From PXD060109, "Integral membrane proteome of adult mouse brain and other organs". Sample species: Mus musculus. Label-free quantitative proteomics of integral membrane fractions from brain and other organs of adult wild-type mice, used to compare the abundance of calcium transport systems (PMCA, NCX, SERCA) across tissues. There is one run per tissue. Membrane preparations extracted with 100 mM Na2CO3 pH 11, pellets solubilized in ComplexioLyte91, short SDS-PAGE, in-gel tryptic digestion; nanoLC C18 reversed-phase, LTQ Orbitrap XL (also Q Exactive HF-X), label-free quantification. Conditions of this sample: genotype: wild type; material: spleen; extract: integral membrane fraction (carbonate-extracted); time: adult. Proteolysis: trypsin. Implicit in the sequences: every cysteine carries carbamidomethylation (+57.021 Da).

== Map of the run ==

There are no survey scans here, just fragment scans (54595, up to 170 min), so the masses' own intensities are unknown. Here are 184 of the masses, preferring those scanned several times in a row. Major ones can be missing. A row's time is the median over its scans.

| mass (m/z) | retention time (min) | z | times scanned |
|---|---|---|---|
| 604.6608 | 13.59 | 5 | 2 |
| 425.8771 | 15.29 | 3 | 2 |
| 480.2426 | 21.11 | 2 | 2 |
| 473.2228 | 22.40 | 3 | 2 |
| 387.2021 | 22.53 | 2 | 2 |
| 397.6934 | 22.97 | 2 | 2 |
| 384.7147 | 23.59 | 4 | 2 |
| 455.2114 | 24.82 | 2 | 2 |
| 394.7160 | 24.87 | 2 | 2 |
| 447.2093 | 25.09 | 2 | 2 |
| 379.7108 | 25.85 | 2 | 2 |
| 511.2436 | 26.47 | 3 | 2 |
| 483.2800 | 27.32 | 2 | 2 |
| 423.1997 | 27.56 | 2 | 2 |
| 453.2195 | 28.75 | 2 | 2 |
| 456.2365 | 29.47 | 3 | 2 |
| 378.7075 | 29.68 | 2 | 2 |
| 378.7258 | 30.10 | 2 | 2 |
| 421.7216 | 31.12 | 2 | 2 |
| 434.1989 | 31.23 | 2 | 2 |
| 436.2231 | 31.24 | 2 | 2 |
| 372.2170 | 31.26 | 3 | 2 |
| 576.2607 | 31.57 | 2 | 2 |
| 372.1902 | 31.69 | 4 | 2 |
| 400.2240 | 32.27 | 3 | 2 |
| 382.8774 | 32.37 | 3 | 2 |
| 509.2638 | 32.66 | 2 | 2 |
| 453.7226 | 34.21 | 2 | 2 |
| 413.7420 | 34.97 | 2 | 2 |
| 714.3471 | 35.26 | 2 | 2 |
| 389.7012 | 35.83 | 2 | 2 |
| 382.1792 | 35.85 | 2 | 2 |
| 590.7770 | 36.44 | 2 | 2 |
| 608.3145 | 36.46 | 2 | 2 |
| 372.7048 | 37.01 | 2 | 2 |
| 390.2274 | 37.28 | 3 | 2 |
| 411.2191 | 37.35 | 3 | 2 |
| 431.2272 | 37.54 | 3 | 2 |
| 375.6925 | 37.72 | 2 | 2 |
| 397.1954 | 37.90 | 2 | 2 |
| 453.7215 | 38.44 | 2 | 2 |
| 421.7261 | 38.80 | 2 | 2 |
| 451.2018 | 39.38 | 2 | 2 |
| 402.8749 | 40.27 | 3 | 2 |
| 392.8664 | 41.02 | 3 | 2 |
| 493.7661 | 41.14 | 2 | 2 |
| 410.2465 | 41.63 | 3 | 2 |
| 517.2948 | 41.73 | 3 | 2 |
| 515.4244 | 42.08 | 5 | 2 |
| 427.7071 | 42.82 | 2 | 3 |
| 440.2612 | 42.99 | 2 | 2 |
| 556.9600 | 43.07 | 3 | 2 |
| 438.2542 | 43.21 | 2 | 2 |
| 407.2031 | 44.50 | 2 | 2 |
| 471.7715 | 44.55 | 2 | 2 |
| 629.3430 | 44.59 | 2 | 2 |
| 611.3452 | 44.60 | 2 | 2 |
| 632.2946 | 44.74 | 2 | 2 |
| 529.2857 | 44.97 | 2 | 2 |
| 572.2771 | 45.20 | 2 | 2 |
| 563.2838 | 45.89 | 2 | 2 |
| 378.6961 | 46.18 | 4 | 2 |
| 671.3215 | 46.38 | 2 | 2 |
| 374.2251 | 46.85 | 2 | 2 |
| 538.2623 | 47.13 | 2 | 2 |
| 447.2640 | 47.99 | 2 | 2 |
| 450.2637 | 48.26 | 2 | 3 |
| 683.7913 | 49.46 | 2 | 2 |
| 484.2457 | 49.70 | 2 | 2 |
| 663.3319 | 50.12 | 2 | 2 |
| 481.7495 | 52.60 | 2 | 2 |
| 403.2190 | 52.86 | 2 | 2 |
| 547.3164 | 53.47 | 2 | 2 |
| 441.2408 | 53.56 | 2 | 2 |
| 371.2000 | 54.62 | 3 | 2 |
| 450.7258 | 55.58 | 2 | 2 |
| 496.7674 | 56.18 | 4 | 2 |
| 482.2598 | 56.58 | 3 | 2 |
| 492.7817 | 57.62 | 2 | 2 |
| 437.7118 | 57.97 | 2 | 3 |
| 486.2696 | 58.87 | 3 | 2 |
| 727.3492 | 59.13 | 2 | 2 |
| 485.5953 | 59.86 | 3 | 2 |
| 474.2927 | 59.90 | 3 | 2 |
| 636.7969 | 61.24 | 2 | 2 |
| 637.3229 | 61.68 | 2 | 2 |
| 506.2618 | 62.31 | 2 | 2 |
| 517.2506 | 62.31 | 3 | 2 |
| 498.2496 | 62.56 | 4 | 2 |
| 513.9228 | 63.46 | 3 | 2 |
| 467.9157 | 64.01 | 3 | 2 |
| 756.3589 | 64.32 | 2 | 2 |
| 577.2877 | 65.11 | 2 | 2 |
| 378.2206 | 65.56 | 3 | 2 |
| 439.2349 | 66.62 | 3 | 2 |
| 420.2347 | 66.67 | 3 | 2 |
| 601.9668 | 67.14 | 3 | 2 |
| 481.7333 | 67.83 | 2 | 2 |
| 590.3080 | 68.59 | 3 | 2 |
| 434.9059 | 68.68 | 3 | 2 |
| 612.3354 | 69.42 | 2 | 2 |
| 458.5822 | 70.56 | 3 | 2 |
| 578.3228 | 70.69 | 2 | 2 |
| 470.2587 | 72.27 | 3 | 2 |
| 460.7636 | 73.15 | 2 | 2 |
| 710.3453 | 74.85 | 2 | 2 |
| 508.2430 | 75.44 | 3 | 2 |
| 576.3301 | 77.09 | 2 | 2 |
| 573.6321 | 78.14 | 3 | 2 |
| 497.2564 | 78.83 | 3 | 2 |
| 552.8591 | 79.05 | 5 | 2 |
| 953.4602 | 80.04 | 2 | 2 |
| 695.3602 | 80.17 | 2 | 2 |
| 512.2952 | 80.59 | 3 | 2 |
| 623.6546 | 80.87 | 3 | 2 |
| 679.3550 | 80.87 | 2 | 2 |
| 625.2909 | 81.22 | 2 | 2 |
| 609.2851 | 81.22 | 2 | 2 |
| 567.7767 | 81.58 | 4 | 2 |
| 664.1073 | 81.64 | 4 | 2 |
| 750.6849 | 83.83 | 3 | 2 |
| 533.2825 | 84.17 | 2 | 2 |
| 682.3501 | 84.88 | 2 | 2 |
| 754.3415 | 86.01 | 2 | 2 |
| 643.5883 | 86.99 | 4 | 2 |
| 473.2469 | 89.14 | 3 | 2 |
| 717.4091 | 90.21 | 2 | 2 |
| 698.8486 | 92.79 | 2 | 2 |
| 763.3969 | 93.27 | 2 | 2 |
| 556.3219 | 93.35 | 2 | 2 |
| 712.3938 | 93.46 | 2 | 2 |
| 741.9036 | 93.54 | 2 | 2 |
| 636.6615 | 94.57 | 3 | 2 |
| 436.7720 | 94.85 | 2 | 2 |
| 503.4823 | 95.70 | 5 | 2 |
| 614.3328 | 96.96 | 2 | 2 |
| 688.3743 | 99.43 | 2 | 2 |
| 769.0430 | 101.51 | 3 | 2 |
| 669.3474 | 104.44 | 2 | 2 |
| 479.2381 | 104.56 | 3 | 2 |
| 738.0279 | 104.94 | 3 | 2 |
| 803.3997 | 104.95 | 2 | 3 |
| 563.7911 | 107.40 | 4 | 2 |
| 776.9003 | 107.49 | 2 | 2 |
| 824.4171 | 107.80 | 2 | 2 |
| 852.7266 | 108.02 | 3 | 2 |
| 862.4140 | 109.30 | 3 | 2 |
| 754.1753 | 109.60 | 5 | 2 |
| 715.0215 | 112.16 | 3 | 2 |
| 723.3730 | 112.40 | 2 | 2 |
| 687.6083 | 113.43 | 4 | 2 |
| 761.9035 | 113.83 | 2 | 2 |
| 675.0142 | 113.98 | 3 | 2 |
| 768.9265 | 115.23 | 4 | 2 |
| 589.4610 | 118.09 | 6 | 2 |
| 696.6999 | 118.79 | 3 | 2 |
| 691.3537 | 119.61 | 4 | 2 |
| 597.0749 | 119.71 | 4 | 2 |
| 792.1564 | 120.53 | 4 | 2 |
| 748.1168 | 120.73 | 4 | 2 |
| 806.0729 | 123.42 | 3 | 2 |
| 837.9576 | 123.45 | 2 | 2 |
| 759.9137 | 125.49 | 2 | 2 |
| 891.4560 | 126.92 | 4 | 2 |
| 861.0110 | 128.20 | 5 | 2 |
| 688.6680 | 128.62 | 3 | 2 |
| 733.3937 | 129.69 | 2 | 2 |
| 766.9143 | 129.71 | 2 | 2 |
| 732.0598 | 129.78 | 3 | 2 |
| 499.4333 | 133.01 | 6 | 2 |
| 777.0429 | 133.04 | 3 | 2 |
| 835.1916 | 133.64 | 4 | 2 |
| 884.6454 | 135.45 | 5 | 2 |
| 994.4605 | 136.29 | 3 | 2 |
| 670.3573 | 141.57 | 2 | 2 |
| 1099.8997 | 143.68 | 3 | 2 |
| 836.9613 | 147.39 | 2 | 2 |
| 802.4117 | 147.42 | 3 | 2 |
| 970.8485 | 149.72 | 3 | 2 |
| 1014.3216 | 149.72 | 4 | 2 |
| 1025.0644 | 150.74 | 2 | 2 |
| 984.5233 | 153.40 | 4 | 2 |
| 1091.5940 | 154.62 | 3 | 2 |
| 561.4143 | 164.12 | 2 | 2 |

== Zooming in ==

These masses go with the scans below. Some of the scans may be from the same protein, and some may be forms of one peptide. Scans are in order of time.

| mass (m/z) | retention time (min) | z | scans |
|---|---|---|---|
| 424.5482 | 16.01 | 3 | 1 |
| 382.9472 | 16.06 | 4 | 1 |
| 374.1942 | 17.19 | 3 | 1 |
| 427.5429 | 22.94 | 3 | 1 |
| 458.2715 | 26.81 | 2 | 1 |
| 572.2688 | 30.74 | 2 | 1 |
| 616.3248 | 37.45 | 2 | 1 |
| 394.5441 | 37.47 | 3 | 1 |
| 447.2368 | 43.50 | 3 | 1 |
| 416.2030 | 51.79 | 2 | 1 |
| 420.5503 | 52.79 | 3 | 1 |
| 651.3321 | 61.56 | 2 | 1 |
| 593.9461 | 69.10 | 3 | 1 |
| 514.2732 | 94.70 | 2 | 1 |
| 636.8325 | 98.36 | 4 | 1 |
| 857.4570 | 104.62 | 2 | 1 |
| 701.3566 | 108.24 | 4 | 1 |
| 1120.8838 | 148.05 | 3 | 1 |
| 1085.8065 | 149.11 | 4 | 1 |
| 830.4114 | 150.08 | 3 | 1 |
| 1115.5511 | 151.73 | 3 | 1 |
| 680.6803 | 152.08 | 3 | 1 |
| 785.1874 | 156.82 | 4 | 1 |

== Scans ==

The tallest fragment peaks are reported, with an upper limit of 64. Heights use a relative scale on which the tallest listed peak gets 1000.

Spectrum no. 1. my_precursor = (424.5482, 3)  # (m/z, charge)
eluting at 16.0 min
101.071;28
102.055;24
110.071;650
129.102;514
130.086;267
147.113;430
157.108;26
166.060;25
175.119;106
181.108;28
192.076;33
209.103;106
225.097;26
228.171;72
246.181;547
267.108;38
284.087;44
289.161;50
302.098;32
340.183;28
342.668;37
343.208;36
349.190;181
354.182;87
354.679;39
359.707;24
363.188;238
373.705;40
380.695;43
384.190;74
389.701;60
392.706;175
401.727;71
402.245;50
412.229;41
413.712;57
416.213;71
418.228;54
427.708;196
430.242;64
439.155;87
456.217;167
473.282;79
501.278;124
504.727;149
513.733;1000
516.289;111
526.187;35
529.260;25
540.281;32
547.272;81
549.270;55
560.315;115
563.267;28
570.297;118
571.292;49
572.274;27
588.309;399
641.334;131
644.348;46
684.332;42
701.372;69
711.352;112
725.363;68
Candidates, best first:
1) RSVSASHEGDVK 0.99
Fragment matches: {"513.73": "b10^2", "110.07": "imm H", "246.18": "y2", "129.10": "y1-H2O", "147.11": "y1", "588.31": "b6", "130.09": "y1-NH3", "363.19": "b7^2", "427.71": "b8^2", "456.22": "b9^2", "504.73": "b10-H2O^2", "501.28": "b5", "570.30": "b6-H2O", "560.32": "a6", "439.16": "int. HEGD", "354.18": "b7-H2O^2", "547.27": "y5", "473.28": "a5", "228.17": "y2-H2O", "725.36": "b7", "430.24": "b4", "549.27": "y11-H2O^2", "418.23": "y4", "284.09": "int. EGD-H2O", "684.33": "y6", "412.23": "b4-H2O", "267.11": "int. HE", "342.67": "y6^2", "343.21": "b3", "302.10": "int. EGD", "563.27": "b11^2", "181.11": "y3^2", "225.10": "int. SH", "529.26": "y5-H2O", "102.06": "imm E"}
Likely also present: M(ox)GQNLNR [z=2] - y1 175.12, y2 289.16, y3 402.25, y4 516.29, y5 644.35, y6 701.37

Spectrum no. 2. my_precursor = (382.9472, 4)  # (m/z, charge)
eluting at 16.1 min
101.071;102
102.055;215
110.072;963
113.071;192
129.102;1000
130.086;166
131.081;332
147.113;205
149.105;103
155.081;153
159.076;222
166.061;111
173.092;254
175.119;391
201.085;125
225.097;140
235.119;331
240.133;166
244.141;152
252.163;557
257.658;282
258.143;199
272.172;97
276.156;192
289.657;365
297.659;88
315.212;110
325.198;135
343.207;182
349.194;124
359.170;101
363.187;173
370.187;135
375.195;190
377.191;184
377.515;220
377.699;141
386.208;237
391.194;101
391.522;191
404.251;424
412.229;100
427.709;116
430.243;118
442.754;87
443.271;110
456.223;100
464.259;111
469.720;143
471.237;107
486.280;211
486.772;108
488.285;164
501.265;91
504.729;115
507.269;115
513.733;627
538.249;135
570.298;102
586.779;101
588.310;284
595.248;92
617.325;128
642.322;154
Against scan 1, this peptide measures about 257.14 Da heavier. The peaks in common include scan 1's b3, b4, b6, b7^2, b8^2, b9^2, b10^2 and y1. Shifted by that mass, divided by the ion's charge: that scan's y6^2 to 471.24 (y8^2 here).
Candidates, best first:
1) RSVSASHEGDVKEK 0.99
Fragment matches: {"129.10": "y1-H2O", "110.07": "imm H", "513.73": "b10^2", "252.16": "y4^2", "404.25": "y3", "588.31": "b6", "102.06": "imm E", "147.11": "y1", "258.14": "y2-H2O", "276.16": "y2", "343.21": "b3", "363.19": "b7^2", "130.09": "y1-NH3", "244.14": "b2", "325.20": "b3-H2O", "430.24": "b4", "427.71": "b8^2", "504.73": "b10-H2O^2", "315.21": "a3", "471.24": "y8^2", "570.30": "b6-H2O", "456.22": "b9^2", "412.23": "b4-H2O"}

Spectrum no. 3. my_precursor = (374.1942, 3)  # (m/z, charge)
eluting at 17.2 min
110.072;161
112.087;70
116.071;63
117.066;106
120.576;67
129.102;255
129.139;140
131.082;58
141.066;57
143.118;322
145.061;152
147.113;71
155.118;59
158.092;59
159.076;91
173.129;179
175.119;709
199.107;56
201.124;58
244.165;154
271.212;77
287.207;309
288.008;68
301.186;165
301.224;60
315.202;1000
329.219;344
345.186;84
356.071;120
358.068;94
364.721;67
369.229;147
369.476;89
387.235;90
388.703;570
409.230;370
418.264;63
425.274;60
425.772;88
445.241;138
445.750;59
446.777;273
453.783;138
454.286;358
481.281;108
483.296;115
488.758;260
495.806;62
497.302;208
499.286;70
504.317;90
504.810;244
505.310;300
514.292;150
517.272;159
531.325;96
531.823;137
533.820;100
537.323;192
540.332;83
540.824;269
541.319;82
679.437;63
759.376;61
Candidates, best first:
1) SGSISSSPSRR 0.99
Fragment matches: {"175.12": "y1", "388.70": "y7^2", "488.76": "y9^2", "517.27": "y10^2", "145.06": "b2", "445.24": "y8^2", "117.07": "a2", "345.19": "y6^2", "112.09": "imm R-NH3", "759.38": "y7-NH3", "158.09": "y1-NH3"}

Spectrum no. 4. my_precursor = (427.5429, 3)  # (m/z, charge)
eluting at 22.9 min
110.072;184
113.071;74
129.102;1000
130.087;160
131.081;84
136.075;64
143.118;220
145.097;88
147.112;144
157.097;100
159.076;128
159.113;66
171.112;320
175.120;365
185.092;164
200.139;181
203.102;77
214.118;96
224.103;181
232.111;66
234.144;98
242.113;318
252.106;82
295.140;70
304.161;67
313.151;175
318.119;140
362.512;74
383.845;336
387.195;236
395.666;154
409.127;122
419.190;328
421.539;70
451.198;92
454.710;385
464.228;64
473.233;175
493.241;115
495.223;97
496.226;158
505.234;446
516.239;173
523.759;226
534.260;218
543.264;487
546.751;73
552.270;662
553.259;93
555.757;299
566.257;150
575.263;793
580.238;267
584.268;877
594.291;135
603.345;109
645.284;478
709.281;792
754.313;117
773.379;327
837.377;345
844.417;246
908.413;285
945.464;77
Candidates, best first: unassigned

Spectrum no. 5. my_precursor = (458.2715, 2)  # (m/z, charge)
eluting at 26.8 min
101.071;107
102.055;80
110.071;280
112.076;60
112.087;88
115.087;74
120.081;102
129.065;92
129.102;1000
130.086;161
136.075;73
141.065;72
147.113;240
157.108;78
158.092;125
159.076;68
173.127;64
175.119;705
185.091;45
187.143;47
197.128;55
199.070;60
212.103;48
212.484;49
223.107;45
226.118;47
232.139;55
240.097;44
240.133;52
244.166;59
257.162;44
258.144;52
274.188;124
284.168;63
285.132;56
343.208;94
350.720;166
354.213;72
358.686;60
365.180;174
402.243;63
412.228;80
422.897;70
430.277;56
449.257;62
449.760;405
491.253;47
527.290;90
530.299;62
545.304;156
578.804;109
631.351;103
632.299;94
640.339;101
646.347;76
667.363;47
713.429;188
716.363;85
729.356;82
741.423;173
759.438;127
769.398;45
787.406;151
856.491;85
Candidates, best first:
1) RLSTSPVR 0.90
Fragment matches: {"175.12": "y1", "449.76": "p-NH3^2", "713.43": "a7", "741.42": "b7", "545.30": "b5", "759.44": "y7", "158.09": "y1-NH3", "274.19": "y2", "527.29": "b5-H2O", "112.09": "imm R-NH3", "157.11": "y1-H2O", "646.35": "y6", "354.21": "y3-NH3", "257.16": "y2-NH3"}
Likely also present: KFLDAGHK [z=2] - y1 147.11, y4 412.23, y6 640.34, b7 769.40, y7 787.41

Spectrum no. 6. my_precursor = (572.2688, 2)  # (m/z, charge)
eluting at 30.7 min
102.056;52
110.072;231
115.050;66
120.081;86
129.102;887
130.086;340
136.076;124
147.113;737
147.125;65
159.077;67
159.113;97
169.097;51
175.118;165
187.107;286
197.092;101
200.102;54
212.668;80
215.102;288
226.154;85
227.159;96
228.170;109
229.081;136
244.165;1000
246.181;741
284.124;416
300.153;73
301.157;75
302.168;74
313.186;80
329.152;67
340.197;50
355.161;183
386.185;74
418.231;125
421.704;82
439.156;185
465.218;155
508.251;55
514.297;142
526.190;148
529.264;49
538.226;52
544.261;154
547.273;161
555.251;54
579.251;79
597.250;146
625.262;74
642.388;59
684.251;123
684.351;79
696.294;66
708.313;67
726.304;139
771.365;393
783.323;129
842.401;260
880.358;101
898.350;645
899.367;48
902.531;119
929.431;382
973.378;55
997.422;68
Relative to scan 1, this peptide measures about 128.10 Da lighter. Shared peaks include that scan's y1, y2, y4 and y5. Shifted by that mass: scan 1's b3 to 215.10 (b2 here).
Candidates, best first:
1) (fo)-SVSASHEGDVK 0.75
2) S(fo)VSASHEGDVK 0.15
Localization is not certain.
Fragment matches (first sequence): {"129.10": "y1-H2O", "246.18": "y2", "147.11": "y1", "898.35": "b9", "284.12": "b3-H2O", "771.37": "y7", "929.43": "y9", "130.09": "y1-NH3", "215.10": "b2", "187.11": "a2", "842.40": "y8", "110.07": "imm H", "439.16": "int. HEGD", "355.16": "b4-H2O", "547.27": "y5", "465.22": "y9^2", "726.30": "b7", "783.32": "b8", "418.23": "y4", "228.17": "y2-H2O", "197.09": "b2-H2O", "421.70": "y8^2", "579.25": "b6-H2O", "386.19": "y7^2", "997.42": "b10", "159.08": "int. SA", "102.06": "imm E", "529.26": "y5-H2O"}

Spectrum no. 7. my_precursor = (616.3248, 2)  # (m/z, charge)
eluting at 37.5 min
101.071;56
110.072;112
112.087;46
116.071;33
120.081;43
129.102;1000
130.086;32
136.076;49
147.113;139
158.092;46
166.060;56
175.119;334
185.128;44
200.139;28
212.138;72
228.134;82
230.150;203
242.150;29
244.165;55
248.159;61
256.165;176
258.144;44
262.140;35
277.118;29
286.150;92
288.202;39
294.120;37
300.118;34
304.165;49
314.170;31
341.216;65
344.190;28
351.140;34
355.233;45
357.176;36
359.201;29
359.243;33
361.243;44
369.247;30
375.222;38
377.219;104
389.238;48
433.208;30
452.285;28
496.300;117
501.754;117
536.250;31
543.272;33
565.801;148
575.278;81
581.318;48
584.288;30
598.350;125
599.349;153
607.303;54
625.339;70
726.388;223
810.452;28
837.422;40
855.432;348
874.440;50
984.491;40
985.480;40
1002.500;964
Candidates, best first:
1) TKFETEHALR 0.99
Fragment matches: {"1002.50": "y8", "855.43": "y7", "175.12": "y1", "726.39": "y6", "230.15": "b2", "565.80": "y9^2", "501.75": "y8^2", "496.30": "y4", "110.07": "imm H", "377.22": "b3", "212.14": "b2-H2O", "625.34": "y5", "607.30": "b5", "304.17": "y5-H2O^2", "158.09": "y1-NH3", "112.09": "imm R-NH3", "185.13": "int. AL", "120.08": "imm F", "837.42": "y7-H2O", "984.49": "y8-H2O", "985.48": "y8-NH3", "288.20": "y2", "359.24": "y3", "277.12": "int. FE"}

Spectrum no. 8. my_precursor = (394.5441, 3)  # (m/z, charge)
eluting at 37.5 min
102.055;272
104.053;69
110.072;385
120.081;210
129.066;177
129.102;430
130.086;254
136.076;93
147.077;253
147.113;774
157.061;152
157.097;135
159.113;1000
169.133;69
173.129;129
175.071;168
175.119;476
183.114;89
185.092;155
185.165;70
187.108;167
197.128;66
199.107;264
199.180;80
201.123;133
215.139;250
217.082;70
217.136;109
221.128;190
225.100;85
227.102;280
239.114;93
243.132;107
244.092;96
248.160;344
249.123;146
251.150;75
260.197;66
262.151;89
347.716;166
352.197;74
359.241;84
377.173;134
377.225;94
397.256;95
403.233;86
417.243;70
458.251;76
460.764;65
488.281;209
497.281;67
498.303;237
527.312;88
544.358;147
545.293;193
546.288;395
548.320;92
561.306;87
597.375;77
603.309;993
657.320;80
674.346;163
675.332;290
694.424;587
Candidates, best first:
1) SSSPEPVTHLK 0.99
Fragment matches: {"147.11": "y1", "694.42": "y6", "129.10": "y1-H2O", "110.07": "imm H", "102.06": "imm E", "130.09": "y1-NH3", "147.08": "a2", "498.30": "y4", "175.07": "b2", "347.72": "y6^2", "157.06": "b2-H2O", "244.09": "b3-H2O", "397.26": "y3", "548.32": "int. PVTHL", "403.23": "y7-H2O^2", "597.38": "y5", "352.20": "int. THL", "260.20": "y2", "460.76": "y8^2"}

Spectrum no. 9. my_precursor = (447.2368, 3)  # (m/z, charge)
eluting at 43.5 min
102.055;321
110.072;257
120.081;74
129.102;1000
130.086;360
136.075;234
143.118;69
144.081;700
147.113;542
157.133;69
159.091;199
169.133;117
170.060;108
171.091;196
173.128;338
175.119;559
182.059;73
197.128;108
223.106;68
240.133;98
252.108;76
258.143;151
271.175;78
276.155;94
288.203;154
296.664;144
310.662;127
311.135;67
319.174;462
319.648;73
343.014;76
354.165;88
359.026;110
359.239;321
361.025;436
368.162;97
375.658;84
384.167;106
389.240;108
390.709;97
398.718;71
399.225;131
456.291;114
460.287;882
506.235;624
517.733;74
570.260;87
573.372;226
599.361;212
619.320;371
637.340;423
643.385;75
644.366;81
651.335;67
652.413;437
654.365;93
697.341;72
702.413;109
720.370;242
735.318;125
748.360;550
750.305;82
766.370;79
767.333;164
Candidates, best first:
1) KNHEEEITALR 0.99
Fragment matches: {"460.29": "y4", "175.12": "y1", "102.06": "imm E", "359.24": "y3", "110.07": "imm H", "573.37": "y5", "767.33": "b6", "288.20": "y2", "702.41": "y6", "384.17": "b6^2", "375.66": "b6-NH3^2", "750.31": "b6-NH3", "271.18": "y2-NH3", "319.65": "b5^2", "311.14": "b5-NH3^2"}

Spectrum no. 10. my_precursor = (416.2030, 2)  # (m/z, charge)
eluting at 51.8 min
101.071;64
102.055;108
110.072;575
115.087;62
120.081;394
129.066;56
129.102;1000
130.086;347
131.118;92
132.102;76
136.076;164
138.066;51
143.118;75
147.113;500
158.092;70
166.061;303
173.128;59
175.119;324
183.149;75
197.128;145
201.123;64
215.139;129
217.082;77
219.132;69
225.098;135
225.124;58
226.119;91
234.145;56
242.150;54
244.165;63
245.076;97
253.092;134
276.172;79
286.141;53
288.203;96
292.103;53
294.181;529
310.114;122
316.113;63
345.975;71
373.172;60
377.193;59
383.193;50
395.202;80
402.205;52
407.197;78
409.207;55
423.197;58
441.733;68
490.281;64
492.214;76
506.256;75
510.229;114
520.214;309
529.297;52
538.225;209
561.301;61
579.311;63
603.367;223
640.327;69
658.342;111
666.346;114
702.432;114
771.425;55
Candidates, best first:
1) (fo)-HSGIDFK 0.85
2) another sequence or form 0.15
Fragment matches: {"129.10": "y1-H2O", "110.07": "imm H", "294.18": "y2", "147.11": "y1", "120.08": "imm F", "130.09": "y1-NH3", "520.21": "b5-H2O", "166.06": "b1", "538.23": "b5", "225.10": "a2", "253.09": "b2", "310.11": "b3", "666.35": "y6", "510.23": "a5", "395.20": "a4", "276.17": "y2-H2O", "407.20": "p-H2O^2", "579.31": "y5", "561.30": "y5-H2O", "373.17": "int. SGID", "423.20": "b4", "409.21": "y3", "286.14": "int. GID", "292.10": "b3-H2O", "138.07": "a1"}

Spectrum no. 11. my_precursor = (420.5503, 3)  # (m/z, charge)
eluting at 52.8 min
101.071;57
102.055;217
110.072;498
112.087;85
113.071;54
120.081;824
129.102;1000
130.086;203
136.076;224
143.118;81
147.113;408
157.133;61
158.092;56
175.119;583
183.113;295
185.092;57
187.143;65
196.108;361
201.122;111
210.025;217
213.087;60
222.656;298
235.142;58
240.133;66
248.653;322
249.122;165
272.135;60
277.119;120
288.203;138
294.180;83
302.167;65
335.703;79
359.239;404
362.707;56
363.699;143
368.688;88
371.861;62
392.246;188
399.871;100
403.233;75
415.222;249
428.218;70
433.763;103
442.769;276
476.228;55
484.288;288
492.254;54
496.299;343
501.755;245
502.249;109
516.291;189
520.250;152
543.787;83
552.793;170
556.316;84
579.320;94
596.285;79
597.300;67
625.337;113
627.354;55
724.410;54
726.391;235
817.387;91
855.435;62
Compared with scan 7, this peptide measures about 27.99 Da heavier. Shared peaks include scan 7's y1, y2, y3, y4, y5, y6, y7 and y8^2.
Candidates, best first:
1) (fo)-TKFETEHALR 0.70
2) TK(fo)FETEHALR 0.15
3) another sequence or form 0.15
Localization is not certain.
Fragment matches (first sequence): {"120.08": "imm F", "175.12": "y1", "110.07": "imm H", "359.24": "y3", "496.30": "y4", "248.65": "y4^2", "501.76": "y8^2", "726.39": "y6", "102.06": "a1", "363.70": "y6^2", "288.20": "y2", "625.34": "y5", "112.09": "imm R-NH3", "428.22": "y7^2", "240.13": "b2-H2O", "855.44": "y7", "158.09": "y1-NH3"}

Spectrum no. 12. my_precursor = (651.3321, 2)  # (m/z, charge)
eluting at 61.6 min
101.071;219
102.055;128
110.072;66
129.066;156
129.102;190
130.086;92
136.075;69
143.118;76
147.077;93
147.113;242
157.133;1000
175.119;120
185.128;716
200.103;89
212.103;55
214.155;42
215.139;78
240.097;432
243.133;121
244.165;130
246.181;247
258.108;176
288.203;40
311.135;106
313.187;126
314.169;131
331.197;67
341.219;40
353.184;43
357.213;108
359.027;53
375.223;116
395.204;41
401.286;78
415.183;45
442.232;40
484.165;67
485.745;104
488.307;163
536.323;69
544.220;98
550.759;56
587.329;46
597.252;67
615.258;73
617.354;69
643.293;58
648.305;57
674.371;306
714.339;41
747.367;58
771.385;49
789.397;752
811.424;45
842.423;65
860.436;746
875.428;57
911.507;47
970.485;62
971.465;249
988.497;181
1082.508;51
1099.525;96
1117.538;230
Candidates, best first:
1) ALEQAN(deam)GELEVK 0.99
Fragment matches: {"157.13": "a2", "789.40": "y7", "860.44": "y8", "185.13": "b2", "240.10": "int. EQ-H2O", "674.37": "y6", "971.47": "y9-NH3", "246.18": "y2", "147.11": "y1", "1117.54": "y10", "101.07": "imm Q", "129.10": "y1-H2O", "988.50": "y9", "258.11": "int. EQ", "488.31": "y4", "314.17": "b3", "102.06": "imm E", "243.13": "int. LE", "375.22": "y3", "357.21": "y3-H2O", "485.75": "y9-H2O^2", "1099.53": "y10-H2O", "130.09": "y1-NH3", "200.10": "int. QA", "215.14": "int. LE-CO", "617.35": "y5", "842.42": "y8-H2O", "970.49": "y9-H2O", "550.76": "y10-NH3^2", "771.39": "y7-H2O", "415.18": "int. N(deam)GEL", "395.20": "y7^2", "442.23": "b4"}

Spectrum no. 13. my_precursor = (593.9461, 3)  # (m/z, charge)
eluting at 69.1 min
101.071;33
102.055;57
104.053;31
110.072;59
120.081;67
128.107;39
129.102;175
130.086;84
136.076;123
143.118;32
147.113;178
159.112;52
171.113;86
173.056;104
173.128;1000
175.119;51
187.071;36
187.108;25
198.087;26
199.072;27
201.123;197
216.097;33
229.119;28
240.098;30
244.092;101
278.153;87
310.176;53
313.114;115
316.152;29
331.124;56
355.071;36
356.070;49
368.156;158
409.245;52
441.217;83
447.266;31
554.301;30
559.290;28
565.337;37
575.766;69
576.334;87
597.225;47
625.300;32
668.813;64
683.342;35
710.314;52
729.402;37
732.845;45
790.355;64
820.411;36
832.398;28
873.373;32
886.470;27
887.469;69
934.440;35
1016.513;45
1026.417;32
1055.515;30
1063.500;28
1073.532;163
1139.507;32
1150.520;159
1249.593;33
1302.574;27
Candidates, best first:
1) SLDGASVSENHEIYMK 0.99
Fragment matches: {"173.13": "a2", "201.12": "b2", "147.11": "y1", "129.10": "y1-H2O", "1150.52": "y9", "136.08": "imm Y", "313.11": "int. SEN-H2O", "173.06": "int. DG", "244.09": "int. EN", "278.15": "y2", "130.09": "y1-NH3", "441.22": "y3", "575.77": "y9^2", "790.36": "y14^2", "668.81": "y11^2", "110.07": "imm H", "102.06": "imm E", "331.12": "int. SEN", "159.11": "int. SV-CO", "732.85": "y13^2", "820.41": "y6", "934.44": "y7", "683.34": "y5", "1249.59": "y10", "216.10": "int. GAS", "625.30": "y10^2", "104.05": "imm M", "554.30": "y4", "316.15": "b3", "1063.50": "y8", "229.12": "int. LD", "198.09": "int. GAS-H2O", "187.11": "int. SV"}

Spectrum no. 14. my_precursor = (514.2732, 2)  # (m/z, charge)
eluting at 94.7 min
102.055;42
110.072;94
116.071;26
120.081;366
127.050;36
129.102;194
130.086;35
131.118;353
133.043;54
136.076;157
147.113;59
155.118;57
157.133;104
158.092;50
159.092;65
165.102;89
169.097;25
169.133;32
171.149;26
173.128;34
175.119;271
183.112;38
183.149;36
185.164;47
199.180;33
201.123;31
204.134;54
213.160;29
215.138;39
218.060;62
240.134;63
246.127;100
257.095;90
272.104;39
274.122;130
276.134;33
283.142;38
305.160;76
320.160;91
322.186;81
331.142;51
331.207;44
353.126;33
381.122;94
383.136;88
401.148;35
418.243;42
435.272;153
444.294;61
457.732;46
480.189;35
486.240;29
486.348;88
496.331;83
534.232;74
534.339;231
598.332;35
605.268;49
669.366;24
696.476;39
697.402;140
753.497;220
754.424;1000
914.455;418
Candidates, best first:
1) LCGYVIFR 0.99
Fragment matches: {"754.42": "y6", "914.46": "y7", "120.08": "imm F", "175.12": "y1", "534.34": "y4", "136.08": "imm Y", "435.27": "y3", "697.40": "y5", "274.12": "b2", "246.13": "a2", "381.12": "int. CGY", "320.16": "int. GYV", "322.19": "y2", "305.16": "y2-NH3", "218.06": "int. CG", "133.04": "imm C(cam)", "331.14": "b3", "158.09": "y1-NH3", "185.16": "int. VI-CO", "457.73": "y7^2", "418.24": "y3-NH3", "480.19": "int. CGYV", "213.16": "int. VI"}

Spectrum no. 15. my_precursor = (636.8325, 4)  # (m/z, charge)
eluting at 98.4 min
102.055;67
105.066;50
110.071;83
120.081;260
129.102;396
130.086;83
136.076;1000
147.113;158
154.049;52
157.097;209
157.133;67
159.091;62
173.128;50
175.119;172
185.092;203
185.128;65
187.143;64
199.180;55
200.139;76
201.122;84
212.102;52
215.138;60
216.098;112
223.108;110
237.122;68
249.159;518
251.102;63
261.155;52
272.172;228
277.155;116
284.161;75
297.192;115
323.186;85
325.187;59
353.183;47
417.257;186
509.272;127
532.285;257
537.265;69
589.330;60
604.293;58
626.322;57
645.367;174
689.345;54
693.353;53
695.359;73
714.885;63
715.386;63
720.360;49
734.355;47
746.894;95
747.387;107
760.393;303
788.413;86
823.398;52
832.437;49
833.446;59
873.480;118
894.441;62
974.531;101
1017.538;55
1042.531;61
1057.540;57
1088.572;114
Candidates, best first: unidentified

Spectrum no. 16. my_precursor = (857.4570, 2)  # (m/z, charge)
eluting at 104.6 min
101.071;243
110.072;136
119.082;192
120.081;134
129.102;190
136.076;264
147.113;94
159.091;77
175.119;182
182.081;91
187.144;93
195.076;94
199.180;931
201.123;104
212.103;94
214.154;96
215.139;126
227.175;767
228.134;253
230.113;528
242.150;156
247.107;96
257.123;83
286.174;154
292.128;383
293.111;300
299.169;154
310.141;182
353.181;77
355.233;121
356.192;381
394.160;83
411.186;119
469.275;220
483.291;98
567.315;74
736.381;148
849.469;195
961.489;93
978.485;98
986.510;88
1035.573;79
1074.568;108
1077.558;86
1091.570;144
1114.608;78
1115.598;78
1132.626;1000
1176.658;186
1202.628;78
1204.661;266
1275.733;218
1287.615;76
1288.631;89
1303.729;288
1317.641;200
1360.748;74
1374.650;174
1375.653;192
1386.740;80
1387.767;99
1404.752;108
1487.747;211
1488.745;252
Candidates, best first:
1) IILSTEDRYIVTQY 0.99
Fragment matches: {"199.18": "a2", "227.18": "b2", "292.13": "y2-H2O", "293.11": "y2-NH3", "1303.73": "b11", "1204.66": "b10", "136.08": "imm Y", "1488.75": "y12 M+1", "101.07": "imm Q", "1275.73": "a11", "1487.75": "y12", "1375.65": "y11 M+1", "1176.66": "a10", "310.14": "y2", "1374.65": "y11", "1091.57": "b9", "411.19": "y3", "1404.75": "b12", "1387.77": "b12-NH3", "182.08": "y1", "394.16": "y3-NH3", "1386.74": "b12-H2O", "1287.62": "y10"}

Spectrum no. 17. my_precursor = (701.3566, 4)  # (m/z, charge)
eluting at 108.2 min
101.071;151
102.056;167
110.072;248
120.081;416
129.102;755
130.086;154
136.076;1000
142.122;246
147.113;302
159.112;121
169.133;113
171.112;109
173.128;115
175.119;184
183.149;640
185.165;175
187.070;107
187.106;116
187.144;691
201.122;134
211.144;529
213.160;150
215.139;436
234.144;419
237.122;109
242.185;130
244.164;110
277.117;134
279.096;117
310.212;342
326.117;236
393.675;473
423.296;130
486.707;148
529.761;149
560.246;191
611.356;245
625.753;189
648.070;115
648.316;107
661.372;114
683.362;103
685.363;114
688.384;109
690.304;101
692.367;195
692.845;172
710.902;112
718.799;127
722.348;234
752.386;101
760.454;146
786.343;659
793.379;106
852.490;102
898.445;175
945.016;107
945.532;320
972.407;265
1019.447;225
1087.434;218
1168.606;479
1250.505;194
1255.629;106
Candidates, best first:
1) LTPLVLKPFGNSVSVYN(deam)GEPEHM(ox)EK 0.85
2) another sequence or form 0.15
Fragment matches: {"136.08": "imm Y", "129.10": "y1-H2O", "187.14": "a2", "786.34": "y6", "183.15": "int. PL-CO", "211.14": "int. PL", "393.68": "y6^2", "215.14": "b2", "120.08": "imm F", "310.21": "int. PLV", "147.11": "y1", "972.41": "y8", "110.07": "imm H", "722.35": "y6-CH4SO", "1019.45": "y18^2", "1087.43": "y9", "1250.51": "y10", "560.25": "y4", "625.75": "y10^2", "185.17": "int. LV-CO", "102.06": "imm E", "130.09": "y1-NH3", "213.16": "int. LV", "486.71": "y8^2", "423.30": "int. PLVL", "242.19": "int. LK", "718.80": "y12^2", "159.11": "int. SV-CO", "279.10": "int. YN(deam)", "187.11": "int. SV", "187.07": "int. GE", "793.38": "y21^3", "1255.63": "b23-NH3^2"}

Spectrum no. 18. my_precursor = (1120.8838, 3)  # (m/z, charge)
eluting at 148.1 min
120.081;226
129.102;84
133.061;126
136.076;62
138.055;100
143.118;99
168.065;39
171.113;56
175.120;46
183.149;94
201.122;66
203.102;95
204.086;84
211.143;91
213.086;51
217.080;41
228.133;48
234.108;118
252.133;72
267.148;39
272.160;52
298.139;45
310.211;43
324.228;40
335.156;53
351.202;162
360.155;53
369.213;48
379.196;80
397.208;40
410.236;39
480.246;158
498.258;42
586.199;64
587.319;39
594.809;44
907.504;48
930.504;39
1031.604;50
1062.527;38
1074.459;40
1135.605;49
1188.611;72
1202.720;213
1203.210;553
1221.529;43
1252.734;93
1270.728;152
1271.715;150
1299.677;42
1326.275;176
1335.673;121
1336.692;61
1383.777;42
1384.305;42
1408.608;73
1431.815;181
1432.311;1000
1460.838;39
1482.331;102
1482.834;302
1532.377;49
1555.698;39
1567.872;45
Candidates, best first:
1) AVGVTIGCILGM(ox)FPLIFFGGSEEDEKLETTN 0.90
Fragment matches: {"120.08": "imm F", "133.06": "y1", "1335.67": "b13", "234.11": "y2", "143.12": "a2", "1408.61": "y13", "1188.61": "b12", "171.11": "b2", "335.16": "y3", "228.13": "b3", "217.08": "y2-NH3", "410.24": "b5-H2O"}

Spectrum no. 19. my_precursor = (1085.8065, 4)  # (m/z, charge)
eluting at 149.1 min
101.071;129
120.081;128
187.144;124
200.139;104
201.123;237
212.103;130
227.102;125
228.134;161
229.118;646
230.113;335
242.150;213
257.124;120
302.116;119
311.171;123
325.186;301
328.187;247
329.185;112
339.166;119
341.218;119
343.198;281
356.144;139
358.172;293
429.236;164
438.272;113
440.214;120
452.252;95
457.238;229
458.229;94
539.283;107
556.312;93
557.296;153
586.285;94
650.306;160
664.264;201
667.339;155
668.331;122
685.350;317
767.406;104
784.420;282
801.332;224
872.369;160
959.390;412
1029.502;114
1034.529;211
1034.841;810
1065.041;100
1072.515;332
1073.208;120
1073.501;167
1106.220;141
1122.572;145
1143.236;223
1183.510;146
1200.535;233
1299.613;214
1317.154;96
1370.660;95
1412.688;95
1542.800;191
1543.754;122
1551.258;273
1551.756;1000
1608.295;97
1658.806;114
Candidates, best first:
1) VEVTQQVLQTLPEENYQVLHFLTAFLVQISAHCDQNK 0.90
Fragment matches: {"229.12": "b2", "959.39": "y8", "230.11": "int. TQ", "685.35": "b6", "325.19": "int. LQT-H2O", "358.17": "y9^3", "784.42": "b7", "343.20": "int. LQT", "1551.26": "y26^2", "328.19": "b3", "201.12": "a2", "1200.54": "y10", "457.24": "int. VTQQ", "801.33": "y6", "1299.61": "y11", "242.15": "int. LQ", "1034.53": "y26^3", "664.26": "y5", "429.24": "b4", "228.13": "int. QV", "872.37": "y7", "650.31": "y11^2", "667.34": "b6-H2O", "557.30": "b5", "1183.51": "y10-NH3", "356.14": "int. PEE", "212.10": "int. TQ-H2O", "101.07": "imm Q", "120.08": "imm F", "227.10": "int. PE", "311.17": "int. VTQ-H2O", "668.33": "b6-NH3", "257.12": "int. QQ", "341.22": "int. QVL", "329.19": "int. VTQ", "539.28": "b5-H2O", "200.14": "int. QV-CO", "767.41": "b7-NH3", "1065.04": "y18^2", "1412.69": "y12"}

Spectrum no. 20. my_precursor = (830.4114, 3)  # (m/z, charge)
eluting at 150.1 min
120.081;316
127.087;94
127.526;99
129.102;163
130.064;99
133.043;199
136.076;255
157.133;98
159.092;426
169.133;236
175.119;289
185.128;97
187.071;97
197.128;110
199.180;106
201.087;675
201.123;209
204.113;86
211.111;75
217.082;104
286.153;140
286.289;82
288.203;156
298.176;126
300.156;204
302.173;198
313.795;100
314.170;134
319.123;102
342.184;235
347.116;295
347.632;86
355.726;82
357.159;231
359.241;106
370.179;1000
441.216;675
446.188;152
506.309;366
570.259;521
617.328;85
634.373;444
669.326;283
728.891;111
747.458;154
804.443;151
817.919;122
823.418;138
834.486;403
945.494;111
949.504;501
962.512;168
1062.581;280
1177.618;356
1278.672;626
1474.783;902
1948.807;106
Candidates, best first: unidentified

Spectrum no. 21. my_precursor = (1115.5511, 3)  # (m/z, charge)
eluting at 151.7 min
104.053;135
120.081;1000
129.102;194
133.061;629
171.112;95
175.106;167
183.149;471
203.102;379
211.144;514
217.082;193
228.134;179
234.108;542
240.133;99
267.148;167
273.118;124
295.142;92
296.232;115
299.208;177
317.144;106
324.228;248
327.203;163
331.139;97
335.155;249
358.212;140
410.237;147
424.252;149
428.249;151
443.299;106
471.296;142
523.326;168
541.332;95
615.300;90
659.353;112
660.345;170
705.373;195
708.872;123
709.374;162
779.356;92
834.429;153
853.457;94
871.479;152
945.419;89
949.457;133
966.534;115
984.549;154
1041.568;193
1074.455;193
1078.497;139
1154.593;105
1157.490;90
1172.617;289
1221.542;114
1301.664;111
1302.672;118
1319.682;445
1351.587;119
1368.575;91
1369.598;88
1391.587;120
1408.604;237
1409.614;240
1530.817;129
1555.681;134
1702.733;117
Against scan 18, the neutral mass is about 16.00 Da lighter. The peaks in common include that scan's b2, b3, y1, y2, y3 and y13. Moved by the same mass: scan 18's b12 to 1172.62, b13 to 1319.68.
Candidates, best first:
1) AVGVTIGCILGMFPLIFFGGSEEDEKLETTN 0.99
Fragment matches: {"120.08": "imm F", "133.06": "y1", "234.11": "y2", "211.14": "int. PL", "183.15": "int. PL-CO", "1319.68": "b13", "203.10": "int. TT", "1172.62": "b12", "335.16": "y3", "324.23": "int. PLI", "1409.61": "y13 M+1", "1408.60": "y13", "705.37": "y6", "1041.57": "b11", "217.08": "y2-NH3", "228.13": "b3", "299.21": "a4", "523.33": "b6-H2O", "175.11": "int. TT-CO", "267.15": "int. FF-CO", "327.20": "b4", "984.55": "b10", "834.43": "y7", "871.48": "b9", "428.25": "b5", "410.24": "b5-H2O", "471.30": "int. FPLI", "358.21": "int. FPL", "1078.50": "y9", "104.05": "imm M", "1555.68": "y14", "949.46": "y8", "1391.59": "y13-NH3", "1351.59": "y12", "1302.67": "b13-H2O M+1", "1702.73": "y15", "966.53": "b10-H2O", "1301.66": "b13-H2O", "317.14": "y3-H2O", "1154.59": "b12-H2O", "541.33": "b6", "171.11": "b2", "853.46": "b9-H2O", "295.14": "int. FF"}

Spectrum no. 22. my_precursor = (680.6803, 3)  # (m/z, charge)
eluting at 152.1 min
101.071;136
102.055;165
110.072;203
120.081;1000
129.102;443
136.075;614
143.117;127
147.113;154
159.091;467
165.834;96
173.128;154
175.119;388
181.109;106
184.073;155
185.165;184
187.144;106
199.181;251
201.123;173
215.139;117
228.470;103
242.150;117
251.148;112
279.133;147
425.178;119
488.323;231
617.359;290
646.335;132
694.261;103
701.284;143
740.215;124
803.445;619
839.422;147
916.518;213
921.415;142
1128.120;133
Candidates, best first:
1) SADM(ox)WSFAVLLWELVTR 0.90
Fragment matches: {"120.08": "imm F", "803.45": "y6", "159.09": "imm W", "175.12": "y1", "617.36": "y5", "488.32": "y4", "916.52": "y7", "201.12": "int. VT", "102.06": "imm E", "173.13": "int. VT-CO", "694.26": "b6"}

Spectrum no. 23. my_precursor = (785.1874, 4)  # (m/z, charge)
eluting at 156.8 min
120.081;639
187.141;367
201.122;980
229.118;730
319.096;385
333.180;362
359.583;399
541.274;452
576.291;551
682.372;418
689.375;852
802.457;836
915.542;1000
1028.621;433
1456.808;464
Candidates, best first:
1) DLEFGGVPGAVLIMLGLPACVLLLLLQCR 0.60
2) another sequence or form 0.40
Fragment matches: {"915.54": "y7", "201.12": "a2", "689.38": "y5", "802.46": "y6", "229.12": "b2", "120.08": "imm F", "576.29": "y4", "1028.62": "y8"}

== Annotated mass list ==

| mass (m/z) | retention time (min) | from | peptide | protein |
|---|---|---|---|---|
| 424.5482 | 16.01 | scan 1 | RSVSASHEGDVK | Lbr |
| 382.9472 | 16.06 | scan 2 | RSVSASHEGDVKEK | Lbr |
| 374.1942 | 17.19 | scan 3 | SGSISSSPSRR | Lbr |
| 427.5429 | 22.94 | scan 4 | unlabelled | - |
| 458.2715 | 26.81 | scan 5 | RLSTSPVR | Epb41l3 |
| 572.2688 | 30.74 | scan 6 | (fo)-SVSASHEGDVK (site uncertain) | Lbr |
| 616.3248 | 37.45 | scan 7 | TKFETEHALR | Krt19 (or a close relative) |
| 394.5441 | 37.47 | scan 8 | SSSPEPVTHLK | Arhgap1 |
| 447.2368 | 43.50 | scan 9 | KNHEEEITALR | Krt19 (or a close relative) |
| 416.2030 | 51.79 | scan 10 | (fo)-HSGIDFK | Ilk |
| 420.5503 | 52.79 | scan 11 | (fo)-TKFETEHALR (site uncertain) | Krt19 (or a close relative) |
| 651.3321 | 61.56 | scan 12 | ALEQAN(deam)GELEVK | Krt19 (or a close relative) |
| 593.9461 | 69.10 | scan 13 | SLDGASVSENHEIYMK | Epb41l3 |
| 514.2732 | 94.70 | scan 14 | LCGYVIFR | Lbr |
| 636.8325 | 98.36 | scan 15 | unlabelled | - |
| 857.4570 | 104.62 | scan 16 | IILSTEDRYIVTQY | Lbr |
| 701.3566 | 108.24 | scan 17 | LTPLVLKPFGNSVSVYN(deam)GEPEHM(ox)EK | Lbr |
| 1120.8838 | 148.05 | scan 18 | AVGVTIGCILGM(ox)FPLIFFGGSEEDEKLETTN | Tmem65 |
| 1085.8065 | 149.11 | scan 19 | VEVTQQVLQTLPEENYQVLHFLTAFLVQISAHCDQNK | Arhgap1 |
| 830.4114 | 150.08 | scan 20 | unlabelled | - |
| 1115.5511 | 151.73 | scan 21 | AVGVTIGCILGMFPLIFFGGSEEDEKLETTN | Tmem65 |
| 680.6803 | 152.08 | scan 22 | SADM(ox)WSFAVLLWELVTR | Ilk |
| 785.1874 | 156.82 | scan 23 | DLEFGGVPGAVLIMLGLPACVLLLLLQCR (uncertain) | Lbr, if the peptide is right |

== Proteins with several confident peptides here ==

- Scans 1, 2, 3, 6, 14, 16 and 17: 7 peptides of Delta(14)-sterol reductase LBR (Lbr, Q3U9G9). These scans cover residues 65-75, 100-113, 127-151, 163-176 and 506-513 of its 626 residues. Scan 23 may belong here too.
- Scans 5 and 13: 2 peptides of Band 4.1-like protein 3 (Epb41l3, Q9WV92). These scans cover residues 451-466 and 597-604 of its 929 residues.
- Scans 7, 9, 11 and 12: 3 peptides of Keratin, type I cytoskeletal 19 (Krt19, P19001). These scans cover residues 103-114, 170-179 and 219-229 of its 403 residues.
- Scans 8 and 19: 2 peptides of Rho GTPase-activating protein 1 (Arhgap1, Q5FWK3). These scans cover residues 49-59 and 350-386 of its 439 residues.
- Scans 10 and 22: 2 peptides of Scaffold protein ILK (Ilk, O55222). These scans cover residues 185-191 and 372-388 of its 452 residues.